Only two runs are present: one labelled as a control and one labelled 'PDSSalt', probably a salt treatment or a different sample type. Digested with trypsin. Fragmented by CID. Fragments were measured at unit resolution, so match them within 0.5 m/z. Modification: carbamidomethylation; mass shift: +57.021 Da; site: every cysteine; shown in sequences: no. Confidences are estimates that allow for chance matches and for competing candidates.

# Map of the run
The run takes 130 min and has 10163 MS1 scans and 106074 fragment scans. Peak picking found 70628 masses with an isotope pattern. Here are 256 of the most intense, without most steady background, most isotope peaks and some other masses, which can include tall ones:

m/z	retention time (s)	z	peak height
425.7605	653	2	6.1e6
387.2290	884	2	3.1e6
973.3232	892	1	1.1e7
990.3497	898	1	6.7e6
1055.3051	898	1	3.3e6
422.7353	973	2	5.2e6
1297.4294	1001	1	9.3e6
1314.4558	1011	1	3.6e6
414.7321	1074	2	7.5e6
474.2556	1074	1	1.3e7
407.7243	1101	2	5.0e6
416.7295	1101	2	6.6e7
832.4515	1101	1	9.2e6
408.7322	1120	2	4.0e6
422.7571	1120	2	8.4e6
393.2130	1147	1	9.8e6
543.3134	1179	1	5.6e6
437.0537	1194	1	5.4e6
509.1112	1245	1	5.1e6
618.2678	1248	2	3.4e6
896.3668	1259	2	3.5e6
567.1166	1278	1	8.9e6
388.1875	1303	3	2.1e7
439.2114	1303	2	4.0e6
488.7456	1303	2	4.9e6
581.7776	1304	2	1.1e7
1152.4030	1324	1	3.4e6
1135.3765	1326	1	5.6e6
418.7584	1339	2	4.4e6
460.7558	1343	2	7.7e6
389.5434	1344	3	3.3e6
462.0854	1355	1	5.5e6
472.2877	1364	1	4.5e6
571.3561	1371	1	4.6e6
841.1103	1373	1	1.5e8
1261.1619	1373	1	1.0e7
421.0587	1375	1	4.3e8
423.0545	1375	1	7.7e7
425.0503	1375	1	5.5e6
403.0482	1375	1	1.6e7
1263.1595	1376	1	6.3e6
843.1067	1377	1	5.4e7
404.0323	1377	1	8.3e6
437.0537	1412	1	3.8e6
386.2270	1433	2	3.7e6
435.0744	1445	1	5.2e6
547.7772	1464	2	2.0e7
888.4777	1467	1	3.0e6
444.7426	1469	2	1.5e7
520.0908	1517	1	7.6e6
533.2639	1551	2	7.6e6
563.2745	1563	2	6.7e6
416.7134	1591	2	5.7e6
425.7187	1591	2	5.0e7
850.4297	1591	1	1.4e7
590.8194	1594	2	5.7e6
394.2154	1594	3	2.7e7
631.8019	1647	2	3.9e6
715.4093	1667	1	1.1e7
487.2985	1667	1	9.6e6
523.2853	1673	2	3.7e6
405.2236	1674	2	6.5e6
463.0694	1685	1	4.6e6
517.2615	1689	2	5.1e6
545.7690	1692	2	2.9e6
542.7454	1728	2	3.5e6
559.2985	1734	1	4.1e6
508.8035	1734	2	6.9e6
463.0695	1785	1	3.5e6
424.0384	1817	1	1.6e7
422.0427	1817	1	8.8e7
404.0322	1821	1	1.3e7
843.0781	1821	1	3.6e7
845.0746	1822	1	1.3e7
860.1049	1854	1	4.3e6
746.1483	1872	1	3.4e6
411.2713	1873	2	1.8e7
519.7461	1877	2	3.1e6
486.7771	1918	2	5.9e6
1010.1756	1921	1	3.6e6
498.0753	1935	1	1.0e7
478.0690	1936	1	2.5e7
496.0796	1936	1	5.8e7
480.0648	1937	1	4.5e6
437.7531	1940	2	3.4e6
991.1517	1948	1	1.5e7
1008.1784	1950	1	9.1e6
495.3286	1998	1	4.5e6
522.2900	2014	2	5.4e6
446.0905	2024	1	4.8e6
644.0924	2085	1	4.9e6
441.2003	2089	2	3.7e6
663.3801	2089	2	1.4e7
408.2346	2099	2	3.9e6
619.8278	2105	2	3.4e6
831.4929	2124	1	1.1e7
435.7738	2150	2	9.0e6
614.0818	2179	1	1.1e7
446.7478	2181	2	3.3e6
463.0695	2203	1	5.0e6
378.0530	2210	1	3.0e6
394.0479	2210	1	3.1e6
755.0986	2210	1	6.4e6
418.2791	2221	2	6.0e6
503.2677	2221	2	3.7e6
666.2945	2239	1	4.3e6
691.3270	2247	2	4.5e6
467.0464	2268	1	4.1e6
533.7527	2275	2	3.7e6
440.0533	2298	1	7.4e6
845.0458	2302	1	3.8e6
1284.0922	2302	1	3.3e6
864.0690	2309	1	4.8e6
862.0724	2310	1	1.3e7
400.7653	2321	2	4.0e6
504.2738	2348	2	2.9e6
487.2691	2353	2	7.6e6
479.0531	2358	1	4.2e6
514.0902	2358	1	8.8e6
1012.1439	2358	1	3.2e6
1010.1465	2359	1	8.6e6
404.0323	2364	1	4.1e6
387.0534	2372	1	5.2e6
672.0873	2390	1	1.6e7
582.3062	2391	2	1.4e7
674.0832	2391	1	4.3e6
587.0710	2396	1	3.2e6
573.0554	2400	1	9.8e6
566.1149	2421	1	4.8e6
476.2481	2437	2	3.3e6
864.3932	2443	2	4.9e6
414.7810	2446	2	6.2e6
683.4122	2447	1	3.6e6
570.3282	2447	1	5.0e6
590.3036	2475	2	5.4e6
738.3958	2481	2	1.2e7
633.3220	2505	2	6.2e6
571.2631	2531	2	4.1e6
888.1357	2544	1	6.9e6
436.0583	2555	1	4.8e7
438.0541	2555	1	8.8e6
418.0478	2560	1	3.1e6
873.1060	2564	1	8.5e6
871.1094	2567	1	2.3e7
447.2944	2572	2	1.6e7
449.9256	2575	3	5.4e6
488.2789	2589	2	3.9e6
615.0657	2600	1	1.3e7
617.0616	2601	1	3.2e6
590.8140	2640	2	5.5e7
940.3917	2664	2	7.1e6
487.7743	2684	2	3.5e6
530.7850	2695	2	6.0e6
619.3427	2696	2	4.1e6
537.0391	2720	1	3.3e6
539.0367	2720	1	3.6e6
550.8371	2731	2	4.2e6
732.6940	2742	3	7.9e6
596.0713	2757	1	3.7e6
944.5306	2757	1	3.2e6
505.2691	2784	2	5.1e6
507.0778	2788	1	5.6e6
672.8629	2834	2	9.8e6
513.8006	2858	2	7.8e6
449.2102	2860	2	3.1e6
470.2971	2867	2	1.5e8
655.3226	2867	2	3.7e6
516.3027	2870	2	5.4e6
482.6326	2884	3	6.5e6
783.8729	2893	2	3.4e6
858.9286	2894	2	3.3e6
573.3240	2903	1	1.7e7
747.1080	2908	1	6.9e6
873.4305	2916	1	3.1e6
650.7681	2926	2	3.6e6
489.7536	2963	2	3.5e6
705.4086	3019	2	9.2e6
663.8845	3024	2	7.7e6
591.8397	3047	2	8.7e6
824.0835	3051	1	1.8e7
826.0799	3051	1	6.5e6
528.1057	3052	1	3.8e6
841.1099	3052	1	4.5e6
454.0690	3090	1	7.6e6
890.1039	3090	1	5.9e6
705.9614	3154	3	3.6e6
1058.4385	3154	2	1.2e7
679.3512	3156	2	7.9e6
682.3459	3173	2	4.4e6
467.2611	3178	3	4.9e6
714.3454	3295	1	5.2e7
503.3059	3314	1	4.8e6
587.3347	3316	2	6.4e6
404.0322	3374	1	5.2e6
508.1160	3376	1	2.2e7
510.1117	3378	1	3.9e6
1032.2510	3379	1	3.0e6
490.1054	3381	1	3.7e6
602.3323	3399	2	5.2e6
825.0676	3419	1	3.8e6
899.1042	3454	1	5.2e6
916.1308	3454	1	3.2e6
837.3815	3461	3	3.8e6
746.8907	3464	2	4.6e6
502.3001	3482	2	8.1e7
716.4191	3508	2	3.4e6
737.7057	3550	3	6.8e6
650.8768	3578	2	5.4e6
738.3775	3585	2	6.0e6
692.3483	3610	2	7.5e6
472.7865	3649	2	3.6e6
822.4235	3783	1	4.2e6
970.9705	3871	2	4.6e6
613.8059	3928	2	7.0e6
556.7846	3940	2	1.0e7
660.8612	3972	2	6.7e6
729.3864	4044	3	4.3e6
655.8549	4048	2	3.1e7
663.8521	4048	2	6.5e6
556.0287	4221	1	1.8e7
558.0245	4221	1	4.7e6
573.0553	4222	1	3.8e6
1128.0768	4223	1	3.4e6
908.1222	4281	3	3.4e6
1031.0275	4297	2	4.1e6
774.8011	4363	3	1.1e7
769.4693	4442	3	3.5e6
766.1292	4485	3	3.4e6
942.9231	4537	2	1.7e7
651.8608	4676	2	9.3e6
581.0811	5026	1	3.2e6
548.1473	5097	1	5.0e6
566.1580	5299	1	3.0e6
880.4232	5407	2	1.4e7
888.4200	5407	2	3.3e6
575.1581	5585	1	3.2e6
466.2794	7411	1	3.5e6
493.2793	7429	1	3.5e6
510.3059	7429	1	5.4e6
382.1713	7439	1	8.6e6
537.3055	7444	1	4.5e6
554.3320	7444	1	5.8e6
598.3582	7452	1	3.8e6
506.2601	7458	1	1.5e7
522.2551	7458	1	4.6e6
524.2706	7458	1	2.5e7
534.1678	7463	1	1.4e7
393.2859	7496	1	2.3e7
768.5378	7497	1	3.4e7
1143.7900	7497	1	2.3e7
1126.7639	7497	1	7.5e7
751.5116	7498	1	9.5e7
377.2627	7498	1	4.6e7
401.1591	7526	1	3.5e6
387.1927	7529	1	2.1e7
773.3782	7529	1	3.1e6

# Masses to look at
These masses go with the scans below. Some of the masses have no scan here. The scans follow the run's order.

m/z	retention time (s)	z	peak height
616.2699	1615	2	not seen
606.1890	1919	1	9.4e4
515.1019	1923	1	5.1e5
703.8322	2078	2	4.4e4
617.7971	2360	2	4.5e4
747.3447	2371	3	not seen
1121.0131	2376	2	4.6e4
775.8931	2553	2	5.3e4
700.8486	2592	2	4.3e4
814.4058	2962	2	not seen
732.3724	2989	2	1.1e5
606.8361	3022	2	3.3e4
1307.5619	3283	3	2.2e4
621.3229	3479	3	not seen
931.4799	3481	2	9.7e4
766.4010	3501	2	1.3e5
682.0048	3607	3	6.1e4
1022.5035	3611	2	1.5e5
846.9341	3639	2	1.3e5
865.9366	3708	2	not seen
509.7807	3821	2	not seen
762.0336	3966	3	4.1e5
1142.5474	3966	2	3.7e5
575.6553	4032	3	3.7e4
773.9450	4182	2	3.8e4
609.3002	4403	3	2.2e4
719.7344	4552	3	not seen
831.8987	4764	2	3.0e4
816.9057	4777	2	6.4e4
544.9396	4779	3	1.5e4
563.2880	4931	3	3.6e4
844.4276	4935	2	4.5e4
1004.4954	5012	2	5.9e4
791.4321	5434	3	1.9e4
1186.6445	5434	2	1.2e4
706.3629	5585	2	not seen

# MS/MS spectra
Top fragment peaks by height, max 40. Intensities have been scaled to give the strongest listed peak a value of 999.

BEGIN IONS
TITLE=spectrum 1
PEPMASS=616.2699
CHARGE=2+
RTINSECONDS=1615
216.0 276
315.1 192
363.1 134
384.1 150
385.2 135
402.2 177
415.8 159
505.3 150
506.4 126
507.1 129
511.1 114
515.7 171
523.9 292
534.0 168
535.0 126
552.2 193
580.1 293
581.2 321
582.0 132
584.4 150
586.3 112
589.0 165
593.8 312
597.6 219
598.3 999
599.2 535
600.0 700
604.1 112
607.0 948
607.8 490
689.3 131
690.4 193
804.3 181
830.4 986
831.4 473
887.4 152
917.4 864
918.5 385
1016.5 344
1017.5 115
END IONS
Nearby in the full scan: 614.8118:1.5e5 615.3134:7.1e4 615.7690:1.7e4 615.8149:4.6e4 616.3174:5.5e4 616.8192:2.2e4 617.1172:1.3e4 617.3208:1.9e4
Candidates: none found

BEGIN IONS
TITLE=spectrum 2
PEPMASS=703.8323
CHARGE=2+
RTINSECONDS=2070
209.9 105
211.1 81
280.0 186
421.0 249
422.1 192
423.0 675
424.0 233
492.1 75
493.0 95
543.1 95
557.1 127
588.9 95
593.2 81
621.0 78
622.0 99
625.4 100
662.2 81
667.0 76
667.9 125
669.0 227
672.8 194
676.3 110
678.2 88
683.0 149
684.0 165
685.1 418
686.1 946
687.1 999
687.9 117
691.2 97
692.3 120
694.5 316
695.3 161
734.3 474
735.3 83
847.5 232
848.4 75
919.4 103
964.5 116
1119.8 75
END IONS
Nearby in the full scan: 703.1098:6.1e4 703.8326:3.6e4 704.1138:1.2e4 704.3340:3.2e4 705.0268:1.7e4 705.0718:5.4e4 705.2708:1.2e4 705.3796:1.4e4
Candidates: {"TGESNAIDCIQAK": 0.90}
Marked peaks:
734.3	y6
847.5	y7
1119.8	y10
543.1	b6-NH3
694.5	precursor-H2O++
735.3	y6 isotope
848.4	y7 isotope

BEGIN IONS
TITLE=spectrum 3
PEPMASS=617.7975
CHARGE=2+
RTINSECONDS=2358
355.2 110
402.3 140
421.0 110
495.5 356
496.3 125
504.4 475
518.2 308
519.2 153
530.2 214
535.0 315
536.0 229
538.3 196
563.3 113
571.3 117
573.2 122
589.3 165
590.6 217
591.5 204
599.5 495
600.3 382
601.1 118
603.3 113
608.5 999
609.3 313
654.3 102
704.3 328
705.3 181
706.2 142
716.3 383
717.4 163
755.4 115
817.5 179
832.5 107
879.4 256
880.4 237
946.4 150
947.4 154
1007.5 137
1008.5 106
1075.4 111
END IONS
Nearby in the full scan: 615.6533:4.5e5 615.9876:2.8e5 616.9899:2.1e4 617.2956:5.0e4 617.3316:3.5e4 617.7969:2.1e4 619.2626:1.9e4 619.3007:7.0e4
Candidates: {"SAEELDAELEK picked at isotope +1": 0.99}
Marked peaks:
518.2	y4
589.3	y5
704.3	y6
817.5	y7
946.4	y8
1075.4	y9
538.3	y9++
530.2	b5
716.3	b7
571.3	y5-H2O
608.5	precursor-H2O++
705.3	y6 isotope
717.4	b7 isotope

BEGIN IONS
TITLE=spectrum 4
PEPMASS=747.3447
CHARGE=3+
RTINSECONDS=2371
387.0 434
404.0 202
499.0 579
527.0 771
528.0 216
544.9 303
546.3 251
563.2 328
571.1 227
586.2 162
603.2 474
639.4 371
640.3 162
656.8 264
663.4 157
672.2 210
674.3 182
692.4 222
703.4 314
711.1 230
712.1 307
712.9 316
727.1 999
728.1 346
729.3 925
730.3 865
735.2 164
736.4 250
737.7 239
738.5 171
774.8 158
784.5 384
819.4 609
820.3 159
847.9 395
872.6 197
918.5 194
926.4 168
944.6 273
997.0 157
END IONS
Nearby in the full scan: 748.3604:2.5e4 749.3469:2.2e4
Candidates: {"VEDGEGAAGAAADAPAAAAAGGEGQR": 0.90}
Marked peaks:
546.3	y5
603.2	y6
674.3	y7
656.8	y15++
692.4	y16++
729.3	b8
712.9	b17++
819.4	b20++
847.9	b21++
586.2	y6-NH3
774.8	b19-H2O++

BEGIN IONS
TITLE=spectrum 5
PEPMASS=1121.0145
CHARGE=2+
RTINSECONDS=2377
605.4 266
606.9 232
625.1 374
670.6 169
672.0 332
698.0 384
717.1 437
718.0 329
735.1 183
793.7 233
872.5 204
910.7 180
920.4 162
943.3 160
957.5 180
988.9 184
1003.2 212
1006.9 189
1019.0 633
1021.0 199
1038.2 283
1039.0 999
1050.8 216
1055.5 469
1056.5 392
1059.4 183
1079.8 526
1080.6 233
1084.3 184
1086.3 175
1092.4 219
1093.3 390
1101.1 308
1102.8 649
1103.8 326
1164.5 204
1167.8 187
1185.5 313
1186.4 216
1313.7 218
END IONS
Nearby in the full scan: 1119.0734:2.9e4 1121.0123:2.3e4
Candidates: unidentified

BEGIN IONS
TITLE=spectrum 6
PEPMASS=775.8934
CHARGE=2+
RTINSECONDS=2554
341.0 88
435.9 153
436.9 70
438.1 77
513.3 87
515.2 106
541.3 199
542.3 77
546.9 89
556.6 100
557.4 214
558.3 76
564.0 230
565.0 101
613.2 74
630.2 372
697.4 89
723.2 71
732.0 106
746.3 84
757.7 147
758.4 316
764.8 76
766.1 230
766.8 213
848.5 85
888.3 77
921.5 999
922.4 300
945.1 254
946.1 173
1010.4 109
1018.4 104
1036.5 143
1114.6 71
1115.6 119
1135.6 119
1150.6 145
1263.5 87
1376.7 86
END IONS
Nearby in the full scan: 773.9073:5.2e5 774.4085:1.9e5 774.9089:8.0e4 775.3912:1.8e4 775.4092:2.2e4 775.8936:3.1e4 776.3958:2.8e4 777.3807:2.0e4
Candidates: {"SAELNDPPGEGPVLR": 0.99}
Marked peaks:
541.3	y5
921.5	y9
1036.5	y10
1150.6	y11
515.2	b5
630.2	b6
1010.4	b10
1263.5	b13
1376.7	b14
1018.4	y10-H2O
723.2	y14-H2O++
613.2	b6-NH3
766.8	precursor-H2O++
542.3	y5 isotope
922.4	y9 isotope

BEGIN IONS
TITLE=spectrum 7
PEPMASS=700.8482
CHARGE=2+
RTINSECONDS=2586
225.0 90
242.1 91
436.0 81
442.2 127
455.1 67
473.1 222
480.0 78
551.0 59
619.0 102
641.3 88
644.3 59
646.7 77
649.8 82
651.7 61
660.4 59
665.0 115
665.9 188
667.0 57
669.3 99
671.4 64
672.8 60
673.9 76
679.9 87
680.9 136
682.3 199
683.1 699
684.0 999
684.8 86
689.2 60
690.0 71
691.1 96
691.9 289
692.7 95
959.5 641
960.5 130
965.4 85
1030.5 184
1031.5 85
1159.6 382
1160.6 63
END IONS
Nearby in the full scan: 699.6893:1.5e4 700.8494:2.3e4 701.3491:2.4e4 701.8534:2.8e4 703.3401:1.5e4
Candidates: {"LQEAPDDSDGLLK": 0.90}
Marked peaks:
959.5	y9
1030.5	y10
1159.6	y11
644.3	y12++
242.1	b2
442.2	b4
225.0	b2-NH3
691.9	precursor-H2O++
960.5	y9 isotope
1031.5	y10 isotope
1160.6	y11 isotope

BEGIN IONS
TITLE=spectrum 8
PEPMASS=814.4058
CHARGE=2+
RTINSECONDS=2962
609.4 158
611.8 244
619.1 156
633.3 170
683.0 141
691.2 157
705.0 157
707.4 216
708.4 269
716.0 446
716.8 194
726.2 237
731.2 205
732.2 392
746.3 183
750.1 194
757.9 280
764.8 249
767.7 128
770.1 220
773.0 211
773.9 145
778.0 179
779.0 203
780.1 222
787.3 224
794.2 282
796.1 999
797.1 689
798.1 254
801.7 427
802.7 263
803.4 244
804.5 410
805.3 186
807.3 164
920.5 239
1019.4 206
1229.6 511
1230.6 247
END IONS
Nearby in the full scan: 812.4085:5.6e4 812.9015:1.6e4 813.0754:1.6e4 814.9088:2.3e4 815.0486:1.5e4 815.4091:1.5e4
Candidates: {"NVANPIVIDQHYSSA": 0.99}
Marked peaks:
807.3	y7
920.5	y8
1019.4	y9
1229.6	y11
609.4	b6
708.4	b7
803.4	b8-H2O
804.5	b8-NH3
805.3	precursor-H2O++
1230.6	y11 isotope

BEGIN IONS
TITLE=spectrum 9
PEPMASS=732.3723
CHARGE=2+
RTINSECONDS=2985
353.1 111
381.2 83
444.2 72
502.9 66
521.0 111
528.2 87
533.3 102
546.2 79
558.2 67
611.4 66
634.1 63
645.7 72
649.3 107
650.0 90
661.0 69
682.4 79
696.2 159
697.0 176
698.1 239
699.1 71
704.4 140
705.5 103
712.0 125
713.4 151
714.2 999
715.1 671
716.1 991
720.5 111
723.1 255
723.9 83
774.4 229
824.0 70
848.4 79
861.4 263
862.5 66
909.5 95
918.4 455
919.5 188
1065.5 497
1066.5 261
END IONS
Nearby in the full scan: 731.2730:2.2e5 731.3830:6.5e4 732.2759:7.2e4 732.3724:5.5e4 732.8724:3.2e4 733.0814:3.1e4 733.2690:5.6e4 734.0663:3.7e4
Candidates: {"EIGVFGPSENISSK": 0.90}
Marked peaks:
861.4	y8
918.4	y9
1065.5	y10
533.3	y10++
611.4	y12++
546.2	b5
381.2	b4-H2O
528.2	b5-H2O
682.4	b7-H2O
862.5	y8 isotope
919.5	y9 isotope
1066.5	y10 isotope

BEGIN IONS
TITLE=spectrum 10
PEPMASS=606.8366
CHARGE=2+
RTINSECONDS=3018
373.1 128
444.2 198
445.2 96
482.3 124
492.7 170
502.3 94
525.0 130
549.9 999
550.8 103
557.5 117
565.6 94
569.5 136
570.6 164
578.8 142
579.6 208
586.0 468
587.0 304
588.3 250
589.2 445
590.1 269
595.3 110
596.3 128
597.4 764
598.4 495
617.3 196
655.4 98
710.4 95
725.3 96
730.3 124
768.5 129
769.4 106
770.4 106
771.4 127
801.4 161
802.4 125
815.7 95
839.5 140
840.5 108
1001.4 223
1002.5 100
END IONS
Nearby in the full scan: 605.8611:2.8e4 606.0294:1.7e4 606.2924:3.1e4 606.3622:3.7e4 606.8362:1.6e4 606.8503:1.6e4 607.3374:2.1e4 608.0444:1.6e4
Candidates: {"IPAEALDVVER picked at isotope +1": 0.99}
Marked peaks:
502.3	y4
617.3	y5
730.3	y6
801.4	y7
1001.4	y9
549.9	y10++
482.3	b5
595.3	b6
710.4	b7
597.4	precursor-H2O++
1002.5	y9 isotope

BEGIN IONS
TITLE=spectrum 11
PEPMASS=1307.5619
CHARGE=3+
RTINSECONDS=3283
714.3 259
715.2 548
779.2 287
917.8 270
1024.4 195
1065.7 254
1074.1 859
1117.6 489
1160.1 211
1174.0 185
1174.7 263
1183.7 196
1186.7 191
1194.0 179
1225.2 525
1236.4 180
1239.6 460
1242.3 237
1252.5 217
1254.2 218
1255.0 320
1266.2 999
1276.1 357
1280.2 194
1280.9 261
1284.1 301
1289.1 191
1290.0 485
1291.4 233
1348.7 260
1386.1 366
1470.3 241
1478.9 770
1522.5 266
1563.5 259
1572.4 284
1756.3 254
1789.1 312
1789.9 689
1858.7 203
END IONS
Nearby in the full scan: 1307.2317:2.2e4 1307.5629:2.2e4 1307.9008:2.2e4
Candidates: {"ADDEEFADAGETGYSESPSQGVDGASPSSSTGTSSN(deam)VPVK": 0.50}
Marked peaks:
1348.7	y14
917.8	y20++
1074.1	y23++
1117.6	y24++
1386.1	y29++
1478.9	y31++
1572.4	y33++
1789.9	b37++
714.3	y7-NH3
1470.3	y31-H2O++
1563.5	y17 or y33-H2O++

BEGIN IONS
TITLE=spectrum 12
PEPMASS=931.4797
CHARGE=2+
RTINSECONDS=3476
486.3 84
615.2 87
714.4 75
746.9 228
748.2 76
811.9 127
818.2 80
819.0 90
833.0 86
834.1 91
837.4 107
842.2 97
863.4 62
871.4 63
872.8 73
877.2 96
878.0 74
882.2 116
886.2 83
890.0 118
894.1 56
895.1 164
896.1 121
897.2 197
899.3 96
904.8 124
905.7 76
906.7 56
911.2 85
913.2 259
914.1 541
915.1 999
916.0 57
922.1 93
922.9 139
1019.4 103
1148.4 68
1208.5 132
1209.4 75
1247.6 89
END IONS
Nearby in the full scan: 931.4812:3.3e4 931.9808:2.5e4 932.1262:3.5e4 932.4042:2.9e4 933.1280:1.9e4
Candidates: {"IILSNLSDEYVENPQK": 0.90}
Marked peaks:
486.3	y4
615.2	y5
714.4	y6
877.2	y7
1208.5	y10
1148.4	b10
1247.6	b11
1209.4	y10 isotope

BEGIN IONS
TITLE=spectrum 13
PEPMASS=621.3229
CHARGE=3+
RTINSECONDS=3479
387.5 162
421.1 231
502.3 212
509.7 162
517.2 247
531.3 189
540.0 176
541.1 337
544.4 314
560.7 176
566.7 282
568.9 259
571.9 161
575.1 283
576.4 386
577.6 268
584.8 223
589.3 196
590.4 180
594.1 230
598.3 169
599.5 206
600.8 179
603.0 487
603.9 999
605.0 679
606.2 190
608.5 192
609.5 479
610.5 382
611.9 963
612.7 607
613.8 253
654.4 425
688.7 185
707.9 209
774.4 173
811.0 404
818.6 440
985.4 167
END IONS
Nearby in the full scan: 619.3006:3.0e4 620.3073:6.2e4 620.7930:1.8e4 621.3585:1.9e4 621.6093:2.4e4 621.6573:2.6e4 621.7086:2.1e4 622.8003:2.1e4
Candidates: {"IILSNLSDEYVENPQK": 0.90}
Marked peaks:
818.6	y14++
654.4	b6
985.4	b9
575.1	b10++
688.7	b12++
598.3	y5-NH3

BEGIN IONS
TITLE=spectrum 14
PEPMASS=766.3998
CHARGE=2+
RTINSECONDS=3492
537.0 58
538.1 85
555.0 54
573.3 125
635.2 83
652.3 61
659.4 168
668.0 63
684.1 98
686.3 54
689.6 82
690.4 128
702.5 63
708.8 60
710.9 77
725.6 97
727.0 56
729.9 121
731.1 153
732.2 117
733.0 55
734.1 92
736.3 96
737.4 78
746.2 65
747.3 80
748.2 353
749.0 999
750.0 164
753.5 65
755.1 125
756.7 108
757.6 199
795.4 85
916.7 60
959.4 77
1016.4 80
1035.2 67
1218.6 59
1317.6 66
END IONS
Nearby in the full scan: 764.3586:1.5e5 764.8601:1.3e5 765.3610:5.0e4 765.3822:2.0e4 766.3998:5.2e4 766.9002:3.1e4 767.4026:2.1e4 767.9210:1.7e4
Candidates: {"TIVDSSENLGEVLR": 0.80}
Marked peaks:
573.3	y5
686.3	y6
1218.6	y11
1317.6	y12
659.4	y12++
959.4	b9
1016.4	y9 or b10
757.6	precursor-H2O++

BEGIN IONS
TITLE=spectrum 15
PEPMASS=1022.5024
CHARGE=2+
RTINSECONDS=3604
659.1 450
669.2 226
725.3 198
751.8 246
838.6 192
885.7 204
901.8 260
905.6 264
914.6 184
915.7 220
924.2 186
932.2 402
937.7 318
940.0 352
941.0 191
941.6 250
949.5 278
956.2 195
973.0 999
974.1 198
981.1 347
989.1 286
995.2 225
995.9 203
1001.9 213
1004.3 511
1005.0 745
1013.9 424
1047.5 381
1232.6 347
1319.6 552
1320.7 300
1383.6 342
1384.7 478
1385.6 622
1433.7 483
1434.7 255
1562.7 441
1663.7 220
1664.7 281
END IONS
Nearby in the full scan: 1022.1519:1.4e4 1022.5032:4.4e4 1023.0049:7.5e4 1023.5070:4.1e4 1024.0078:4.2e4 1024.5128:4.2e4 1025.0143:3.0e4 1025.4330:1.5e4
Candidates: {"VPALTENSNADCLAEQLAK": 0.99}
Marked peaks:
1047.5	y9
1232.6	y11
1319.6	y12
1433.7	y13
1562.7	y14
1663.7	y15
973.0	y18++
725.3	b7
1385.6	b13
1013.9	precursor-H2O++
1320.7	y12 isotope
1434.7	y13 isotope
1664.7	y15 isotope

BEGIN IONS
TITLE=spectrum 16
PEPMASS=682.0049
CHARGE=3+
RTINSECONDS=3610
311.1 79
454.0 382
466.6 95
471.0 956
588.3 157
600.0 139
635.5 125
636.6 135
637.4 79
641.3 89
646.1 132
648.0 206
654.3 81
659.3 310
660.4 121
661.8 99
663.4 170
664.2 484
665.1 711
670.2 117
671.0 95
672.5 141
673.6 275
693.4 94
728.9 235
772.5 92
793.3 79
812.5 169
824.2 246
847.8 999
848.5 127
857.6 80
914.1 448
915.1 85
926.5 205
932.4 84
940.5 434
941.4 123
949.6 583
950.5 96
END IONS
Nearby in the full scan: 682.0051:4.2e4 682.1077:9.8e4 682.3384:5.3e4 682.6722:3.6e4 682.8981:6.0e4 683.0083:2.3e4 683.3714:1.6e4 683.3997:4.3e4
Candidates: {"VPALTENSNADCLAEQLAK": 0.90}
Marked peaks:
588.3	y5
659.3	y6
772.5	y7
932.4	y8
812.5	b8
926.5	b9
693.4	b13++
728.9	b14++
793.3	b15++
857.6	b16++
914.1	b17++
949.6	b18++
641.3	y6-H2O
848.5	b16-H2O++
940.5	b18-H2O++

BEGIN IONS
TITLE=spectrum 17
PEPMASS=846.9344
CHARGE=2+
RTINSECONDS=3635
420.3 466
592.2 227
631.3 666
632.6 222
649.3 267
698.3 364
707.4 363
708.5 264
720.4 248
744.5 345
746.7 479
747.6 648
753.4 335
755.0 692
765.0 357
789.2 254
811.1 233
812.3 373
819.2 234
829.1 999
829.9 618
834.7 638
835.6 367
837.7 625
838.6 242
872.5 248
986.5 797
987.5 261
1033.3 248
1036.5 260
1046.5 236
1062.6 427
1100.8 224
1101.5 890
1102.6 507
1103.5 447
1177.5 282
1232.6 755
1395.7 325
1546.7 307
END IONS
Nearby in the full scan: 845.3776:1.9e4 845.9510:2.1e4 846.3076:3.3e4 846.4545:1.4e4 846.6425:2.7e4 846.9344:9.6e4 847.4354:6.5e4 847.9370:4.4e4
Candidates: {"ALLYMDGGQIDGNVVK": 0.99}
Marked peaks:
631.3	y6
744.5	y7
872.5	y8
986.5	y10
1101.5	y11
1232.6	y12
1395.7	y13
698.3	y13++
755.0	y14++
592.2	b5
707.4	b6
1062.6	b10
1177.5	b11
1546.7	b15
837.7	precursor-H2O++
987.5	y10 isotope
1102.6	y11 isotope

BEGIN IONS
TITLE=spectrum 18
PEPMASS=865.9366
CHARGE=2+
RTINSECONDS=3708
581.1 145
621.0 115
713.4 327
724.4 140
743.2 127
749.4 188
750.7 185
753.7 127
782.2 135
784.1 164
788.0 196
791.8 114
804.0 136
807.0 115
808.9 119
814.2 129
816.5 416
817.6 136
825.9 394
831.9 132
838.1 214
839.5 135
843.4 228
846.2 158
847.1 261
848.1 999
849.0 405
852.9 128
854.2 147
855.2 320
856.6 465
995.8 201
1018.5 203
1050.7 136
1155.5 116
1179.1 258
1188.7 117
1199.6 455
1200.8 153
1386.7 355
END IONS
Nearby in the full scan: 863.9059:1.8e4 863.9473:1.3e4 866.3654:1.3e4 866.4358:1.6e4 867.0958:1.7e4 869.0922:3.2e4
Candidates: {"VDMGEPILYGPDVPTK": 0.90}
Marked peaks:
713.4	y7
1199.6	y11
816.5	y15++
1018.5	b9
1386.7	b13
856.6	precursor-H2O++
1200.8	y11 isotope

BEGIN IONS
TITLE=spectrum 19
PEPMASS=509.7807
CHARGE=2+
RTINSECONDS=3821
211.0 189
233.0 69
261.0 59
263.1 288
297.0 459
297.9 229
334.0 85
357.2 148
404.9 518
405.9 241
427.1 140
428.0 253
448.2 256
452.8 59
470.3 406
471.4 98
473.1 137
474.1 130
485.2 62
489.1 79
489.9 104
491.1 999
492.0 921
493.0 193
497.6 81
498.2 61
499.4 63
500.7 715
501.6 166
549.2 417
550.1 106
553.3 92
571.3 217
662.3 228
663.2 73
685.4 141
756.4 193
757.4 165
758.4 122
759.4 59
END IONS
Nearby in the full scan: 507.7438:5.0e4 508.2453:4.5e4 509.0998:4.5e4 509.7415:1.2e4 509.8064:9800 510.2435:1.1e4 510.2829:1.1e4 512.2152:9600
Candidates: {"VSAVLTNAPF": 0.99}
Marked peaks:
263.1	y2
334.0	y3
448.2	y4
549.2	y5
662.3	y6
357.2	b4
470.3	b5
571.3	b6
685.4	b7
756.4	b8
553.3	b6-H2O
500.7	precursor-H2O++
471.4	b5 isotope
550.1	y5 isotope
663.2	y6 isotope

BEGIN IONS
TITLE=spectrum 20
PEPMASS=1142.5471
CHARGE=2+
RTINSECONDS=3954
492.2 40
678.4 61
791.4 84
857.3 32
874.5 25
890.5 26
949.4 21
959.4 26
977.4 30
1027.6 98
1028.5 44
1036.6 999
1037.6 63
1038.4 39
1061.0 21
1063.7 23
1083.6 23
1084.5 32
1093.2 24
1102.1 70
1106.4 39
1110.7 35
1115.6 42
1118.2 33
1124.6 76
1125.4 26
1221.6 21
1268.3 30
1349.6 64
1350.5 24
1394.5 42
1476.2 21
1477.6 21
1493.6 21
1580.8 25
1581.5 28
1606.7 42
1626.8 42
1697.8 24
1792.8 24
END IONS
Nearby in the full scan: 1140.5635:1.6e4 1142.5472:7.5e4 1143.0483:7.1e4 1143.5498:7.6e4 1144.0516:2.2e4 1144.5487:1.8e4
Candidates: {"LVPYNANYQDESVLWTESR": 0.99}
Marked peaks:
492.2	y4
678.4	y5
791.4	y6
890.5	y7
977.4	y8
1106.4	y9
1221.6	y10
1349.6	y11
1626.8	y13
1697.8	y14
1036.6	y17++
1394.5	b12
1493.6	b13
1606.7	b14
1792.8	b15
959.4	y8-H2O
1027.6	y17-H2O++
1350.5	y11 isotope

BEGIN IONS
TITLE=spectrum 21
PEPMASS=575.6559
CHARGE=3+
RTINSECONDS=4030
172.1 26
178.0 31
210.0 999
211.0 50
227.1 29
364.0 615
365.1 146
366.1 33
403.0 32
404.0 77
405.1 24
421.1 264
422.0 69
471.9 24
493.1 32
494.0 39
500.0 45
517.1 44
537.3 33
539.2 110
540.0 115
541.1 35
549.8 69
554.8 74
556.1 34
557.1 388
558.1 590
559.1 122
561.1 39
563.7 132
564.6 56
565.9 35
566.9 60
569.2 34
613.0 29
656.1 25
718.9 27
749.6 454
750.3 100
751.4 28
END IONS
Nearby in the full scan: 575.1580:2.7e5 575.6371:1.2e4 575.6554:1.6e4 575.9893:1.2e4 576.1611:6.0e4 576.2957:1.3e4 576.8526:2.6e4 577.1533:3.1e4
Candidates: {"LIWNVLEAERPDLR picked at isotope +1": 0.60}
Marked peaks:
549.8	y9++
749.6	y12++
227.1	b2
613.0	b10++
718.9	b12++

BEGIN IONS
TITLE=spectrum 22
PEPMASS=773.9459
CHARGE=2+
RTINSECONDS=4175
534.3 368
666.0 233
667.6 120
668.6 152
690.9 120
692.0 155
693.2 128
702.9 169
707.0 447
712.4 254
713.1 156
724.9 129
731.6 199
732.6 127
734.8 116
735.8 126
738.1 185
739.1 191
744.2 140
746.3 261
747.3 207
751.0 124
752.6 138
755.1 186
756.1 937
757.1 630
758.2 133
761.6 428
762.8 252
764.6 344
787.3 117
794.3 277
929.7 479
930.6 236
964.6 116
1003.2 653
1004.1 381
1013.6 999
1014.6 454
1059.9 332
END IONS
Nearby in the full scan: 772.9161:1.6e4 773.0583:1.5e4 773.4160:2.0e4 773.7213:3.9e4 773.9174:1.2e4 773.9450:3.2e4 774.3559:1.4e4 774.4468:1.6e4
Candidates: no peptide assigned

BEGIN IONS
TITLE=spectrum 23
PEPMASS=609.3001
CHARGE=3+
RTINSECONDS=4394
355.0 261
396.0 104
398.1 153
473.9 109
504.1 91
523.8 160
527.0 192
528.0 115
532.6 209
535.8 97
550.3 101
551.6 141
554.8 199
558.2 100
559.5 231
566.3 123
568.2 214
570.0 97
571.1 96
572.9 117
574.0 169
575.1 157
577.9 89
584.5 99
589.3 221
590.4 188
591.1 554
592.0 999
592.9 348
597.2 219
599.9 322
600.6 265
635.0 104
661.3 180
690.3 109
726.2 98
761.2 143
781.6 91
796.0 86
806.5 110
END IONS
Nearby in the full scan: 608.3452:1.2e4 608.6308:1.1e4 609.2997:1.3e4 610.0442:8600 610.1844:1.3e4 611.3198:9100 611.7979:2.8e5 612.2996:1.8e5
Candidates: {"DEMQWAEDGPPPLLVK picked at isotope +1": 0.35}
Marked peaks:
661.3	y12++
504.1	b4
690.3	b5
761.2	b6

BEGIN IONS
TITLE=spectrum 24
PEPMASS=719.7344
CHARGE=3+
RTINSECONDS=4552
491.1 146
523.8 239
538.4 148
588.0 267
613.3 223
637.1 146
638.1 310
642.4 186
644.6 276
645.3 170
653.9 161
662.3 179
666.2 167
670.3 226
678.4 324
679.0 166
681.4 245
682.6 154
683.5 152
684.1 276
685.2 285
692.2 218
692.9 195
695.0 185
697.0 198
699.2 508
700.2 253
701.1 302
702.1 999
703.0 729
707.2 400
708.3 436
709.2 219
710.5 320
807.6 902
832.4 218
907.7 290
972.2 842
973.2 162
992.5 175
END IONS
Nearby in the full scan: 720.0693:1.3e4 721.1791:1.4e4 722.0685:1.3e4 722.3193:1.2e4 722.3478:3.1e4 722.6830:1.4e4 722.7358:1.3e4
Candidates: {"DVETVINVLQPGPIGIVEHK": 0.90}
Marked peaks:
523.8	y10++
588.0	y11++
644.6	y12++
807.6	y15++
907.7	y17++
972.2	y18++

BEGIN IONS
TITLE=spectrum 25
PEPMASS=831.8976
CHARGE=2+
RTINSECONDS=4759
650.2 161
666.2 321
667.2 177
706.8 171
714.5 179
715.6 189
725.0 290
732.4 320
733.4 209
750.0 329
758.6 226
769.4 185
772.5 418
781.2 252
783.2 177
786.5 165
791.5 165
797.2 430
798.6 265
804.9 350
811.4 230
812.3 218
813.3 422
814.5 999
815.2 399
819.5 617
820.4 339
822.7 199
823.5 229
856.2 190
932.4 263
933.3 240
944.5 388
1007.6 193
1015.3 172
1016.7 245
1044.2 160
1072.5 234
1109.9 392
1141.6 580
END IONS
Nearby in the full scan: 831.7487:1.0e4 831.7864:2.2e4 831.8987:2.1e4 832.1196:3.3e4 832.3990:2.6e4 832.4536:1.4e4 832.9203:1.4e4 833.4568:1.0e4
Candidates: {"FSLNEGAFFEQFAR": 0.99}
Marked peaks:
650.2	y5
797.2	y6
944.5	y7
1015.3	y8
1072.5	y9
758.6	y13++

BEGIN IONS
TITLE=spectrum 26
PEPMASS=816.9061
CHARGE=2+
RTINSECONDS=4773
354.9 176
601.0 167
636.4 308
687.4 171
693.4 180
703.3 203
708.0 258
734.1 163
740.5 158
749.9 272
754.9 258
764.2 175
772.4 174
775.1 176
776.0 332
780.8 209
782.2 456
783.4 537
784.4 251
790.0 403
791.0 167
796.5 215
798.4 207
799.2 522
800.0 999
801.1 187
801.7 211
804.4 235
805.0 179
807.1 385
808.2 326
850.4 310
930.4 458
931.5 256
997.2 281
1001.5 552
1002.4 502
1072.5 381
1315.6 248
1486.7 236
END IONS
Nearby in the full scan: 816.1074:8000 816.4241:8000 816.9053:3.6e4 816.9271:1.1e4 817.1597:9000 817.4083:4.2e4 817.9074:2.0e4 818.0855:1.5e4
Candidates: {"FAVDQAAFFDQFVK": 0.99}
Marked peaks:
636.4	y5
783.4	y6
930.4	y7
1001.5	y8
1072.5	y9
601.0	y10++
1315.6	y11
708.0	y12++
703.3	b7
850.4	b8
1486.7	b13
784.4	y6 isotope
931.5	y7 isotope

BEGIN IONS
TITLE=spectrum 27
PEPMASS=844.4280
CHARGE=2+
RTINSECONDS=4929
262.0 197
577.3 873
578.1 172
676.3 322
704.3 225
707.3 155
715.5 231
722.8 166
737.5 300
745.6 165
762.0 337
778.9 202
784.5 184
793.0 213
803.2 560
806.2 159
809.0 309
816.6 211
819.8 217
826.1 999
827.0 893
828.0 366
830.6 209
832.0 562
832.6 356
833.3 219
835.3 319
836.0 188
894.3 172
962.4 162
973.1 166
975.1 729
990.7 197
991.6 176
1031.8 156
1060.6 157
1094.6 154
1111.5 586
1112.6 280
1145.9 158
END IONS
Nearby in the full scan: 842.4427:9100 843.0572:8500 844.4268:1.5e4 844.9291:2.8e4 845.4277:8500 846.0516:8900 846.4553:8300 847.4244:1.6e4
Candidates: {"GLAEDIENGLVSLDSR": 0.60}
Marked peaks:
262.0	y2
577.3	y5
676.3	y6
1111.5	b11
1094.6	b11-NH3
835.3	precursor-H2O++
578.1	y5 isotope
1112.6	b11 isotope

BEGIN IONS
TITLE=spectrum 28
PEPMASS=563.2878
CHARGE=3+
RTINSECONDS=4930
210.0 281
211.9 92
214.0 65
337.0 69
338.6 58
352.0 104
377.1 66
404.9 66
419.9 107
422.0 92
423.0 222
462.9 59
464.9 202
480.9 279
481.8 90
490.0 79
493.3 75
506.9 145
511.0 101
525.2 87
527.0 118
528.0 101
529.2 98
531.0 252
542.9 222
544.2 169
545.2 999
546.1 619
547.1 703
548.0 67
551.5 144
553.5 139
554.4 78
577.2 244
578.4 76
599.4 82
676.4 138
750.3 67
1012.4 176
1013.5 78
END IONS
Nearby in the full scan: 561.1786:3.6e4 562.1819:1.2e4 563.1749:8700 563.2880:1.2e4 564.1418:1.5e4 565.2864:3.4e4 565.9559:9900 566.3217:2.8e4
Candidates: {"GLAEDIENGLVSLDSR": 0.90}
Marked peaks:
377.1	y3
577.2	y5
676.4	y6
338.6	y6++
480.9	y9++
545.2	y10++
599.4	b6
422.0	b8++
1012.4	b10
506.9	b10++
750.3	y14-H2O++
547.1	b11-H2O++
214.0	a3
1013.5	b10 isotope

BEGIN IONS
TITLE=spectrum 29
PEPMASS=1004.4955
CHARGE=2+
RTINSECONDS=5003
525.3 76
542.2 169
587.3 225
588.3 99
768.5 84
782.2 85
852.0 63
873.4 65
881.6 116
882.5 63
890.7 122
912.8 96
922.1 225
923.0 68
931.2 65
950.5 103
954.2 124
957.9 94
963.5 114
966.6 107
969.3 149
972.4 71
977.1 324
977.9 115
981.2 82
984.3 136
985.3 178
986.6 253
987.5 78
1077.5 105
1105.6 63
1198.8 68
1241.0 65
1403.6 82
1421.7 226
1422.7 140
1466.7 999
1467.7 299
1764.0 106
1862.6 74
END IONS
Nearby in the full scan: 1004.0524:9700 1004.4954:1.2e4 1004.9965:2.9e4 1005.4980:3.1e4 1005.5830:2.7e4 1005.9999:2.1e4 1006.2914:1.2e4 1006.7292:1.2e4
Candidates: {"ANLGWPYEPFFVPEDVK": 0.90}
Marked peaks:
587.3	y5
1077.5	y9
1466.7	y12
969.3	y16++
542.2	b5
1421.7	b12
963.5	y8-NH3
525.3	b5-NH3
588.3	y5 isotope
1422.7	b12 isotope
1467.7	y12 isotope

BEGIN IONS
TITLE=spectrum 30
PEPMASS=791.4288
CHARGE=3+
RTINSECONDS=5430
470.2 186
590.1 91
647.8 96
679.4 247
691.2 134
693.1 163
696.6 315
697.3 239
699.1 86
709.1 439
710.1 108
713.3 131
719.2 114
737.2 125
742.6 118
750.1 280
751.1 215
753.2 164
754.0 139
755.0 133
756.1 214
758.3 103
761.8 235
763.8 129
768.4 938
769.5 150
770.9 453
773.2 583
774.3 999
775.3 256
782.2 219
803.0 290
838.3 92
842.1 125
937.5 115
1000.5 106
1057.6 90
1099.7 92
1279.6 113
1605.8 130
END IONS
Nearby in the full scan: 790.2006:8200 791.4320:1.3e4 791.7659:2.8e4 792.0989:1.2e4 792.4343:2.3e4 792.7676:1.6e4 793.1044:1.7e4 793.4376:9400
Candidates: {"LDQILLNGNNIAILVPGGSPPDAA": 0.60}
Marked peaks:
768.4	y9
1279.6	b12
697.3	b13++
803.0	b15++
1000.5	b20++
679.4	b6-NH3
470.2	y5 or b4
769.5	y9 isotope

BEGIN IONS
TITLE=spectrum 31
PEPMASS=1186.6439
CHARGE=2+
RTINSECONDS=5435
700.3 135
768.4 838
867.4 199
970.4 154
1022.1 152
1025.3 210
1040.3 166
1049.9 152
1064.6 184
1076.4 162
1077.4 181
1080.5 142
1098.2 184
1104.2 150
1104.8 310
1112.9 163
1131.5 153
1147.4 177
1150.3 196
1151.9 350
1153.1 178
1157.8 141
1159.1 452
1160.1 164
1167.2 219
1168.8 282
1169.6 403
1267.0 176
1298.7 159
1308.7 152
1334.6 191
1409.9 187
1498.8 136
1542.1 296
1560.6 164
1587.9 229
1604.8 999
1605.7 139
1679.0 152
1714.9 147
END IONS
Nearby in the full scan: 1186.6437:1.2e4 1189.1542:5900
Candidates: {"LDQILLNGNNIAILVPGGSPPDAA": 0.60}
Marked peaks:
768.4	y9
1604.8	b15
1077.4	b10-H2O
1587.9	b15-NH3
867.4	y10 or b8
1605.7	b15 isotope

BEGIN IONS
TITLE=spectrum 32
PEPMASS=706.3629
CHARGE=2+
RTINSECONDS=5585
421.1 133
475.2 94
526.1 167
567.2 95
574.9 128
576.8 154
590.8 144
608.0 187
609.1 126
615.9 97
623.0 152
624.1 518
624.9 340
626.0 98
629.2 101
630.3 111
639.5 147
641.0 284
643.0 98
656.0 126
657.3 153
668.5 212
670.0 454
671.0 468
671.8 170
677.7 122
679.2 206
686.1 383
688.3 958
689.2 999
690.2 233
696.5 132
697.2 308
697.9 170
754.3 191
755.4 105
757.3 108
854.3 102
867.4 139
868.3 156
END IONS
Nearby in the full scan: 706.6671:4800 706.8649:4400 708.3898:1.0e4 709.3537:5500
Candidates: {"ETLEALLDMFTK picked at isotope +1": 0.60}
Marked peaks:
754.3	y6
867.4	y7
590.8	y10++
657.3	b6
526.1	y4 or b5-H2O
697.2	precursor-H2O++
755.4	y6 isotope

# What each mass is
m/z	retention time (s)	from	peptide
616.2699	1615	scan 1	unlabelled
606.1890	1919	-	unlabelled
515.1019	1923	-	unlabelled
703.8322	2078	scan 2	TGESNAIDCIQAK
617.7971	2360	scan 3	SAEELDAELEK picked at isotope +1
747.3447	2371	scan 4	VEDGEGAAGAAADAPAAAAAGGEGQR
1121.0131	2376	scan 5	unlabelled
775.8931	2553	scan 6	SAELNDPPGEGPVLR
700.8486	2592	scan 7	LQEAPDDSDGLLK
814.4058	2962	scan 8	NVANPIVIDQHYSSA
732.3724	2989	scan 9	EIGVFGPSENISSK
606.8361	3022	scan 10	IPAEALDVVER picked at isotope +1
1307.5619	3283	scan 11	ADDEEFADAGETGYSESPSQGVDGASPSSSTGTSSN(deam)VPVK (only a guess)
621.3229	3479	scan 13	IILSNLSDEYVENPQK
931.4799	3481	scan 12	IILSNLSDEYVENPQK
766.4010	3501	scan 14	TIVDSSENLGEVLR (uncertain)
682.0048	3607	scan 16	VPALTENSNADCLAEQLAK
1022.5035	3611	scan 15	VPALTENSNADCLAEQLAK
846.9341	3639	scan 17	ALLYMDGGQIDGNVVK
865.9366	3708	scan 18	VDMGEPILYGPDVPTK
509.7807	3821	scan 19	VSAVLTNAPF
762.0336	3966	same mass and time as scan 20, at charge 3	LVPYNANYQDESVLWTESR
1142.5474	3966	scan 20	LVPYNANYQDESVLWTESR
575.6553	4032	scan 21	LIWNVLEAERPDLR picked at isotope +1 (uncertain)
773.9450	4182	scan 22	unlabelled
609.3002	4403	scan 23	DEMQWAEDGPPPLLVK picked at isotope +1 (only a guess)
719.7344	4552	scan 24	DVETVINVLQPGPIGIVEHK
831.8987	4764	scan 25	FSLNEGAFFEQFAR
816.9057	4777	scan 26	FAVDQAAFFDQFVK
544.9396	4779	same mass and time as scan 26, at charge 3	FAVDQAAFFDQFVK
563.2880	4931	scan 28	GLAEDIENGLVSLDSR
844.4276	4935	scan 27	GLAEDIENGLVSLDSR (uncertain)
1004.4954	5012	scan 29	ANLGWPYEPFFVPEDVK
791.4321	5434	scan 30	LDQILLNGNNIAILVPGGSPPDAA (uncertain)
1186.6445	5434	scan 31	LDQILLNGNNIAILVPGGSPPDAA (uncertain)
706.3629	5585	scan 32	ETLEALLDMFTK picked at isotope +1 (uncertain)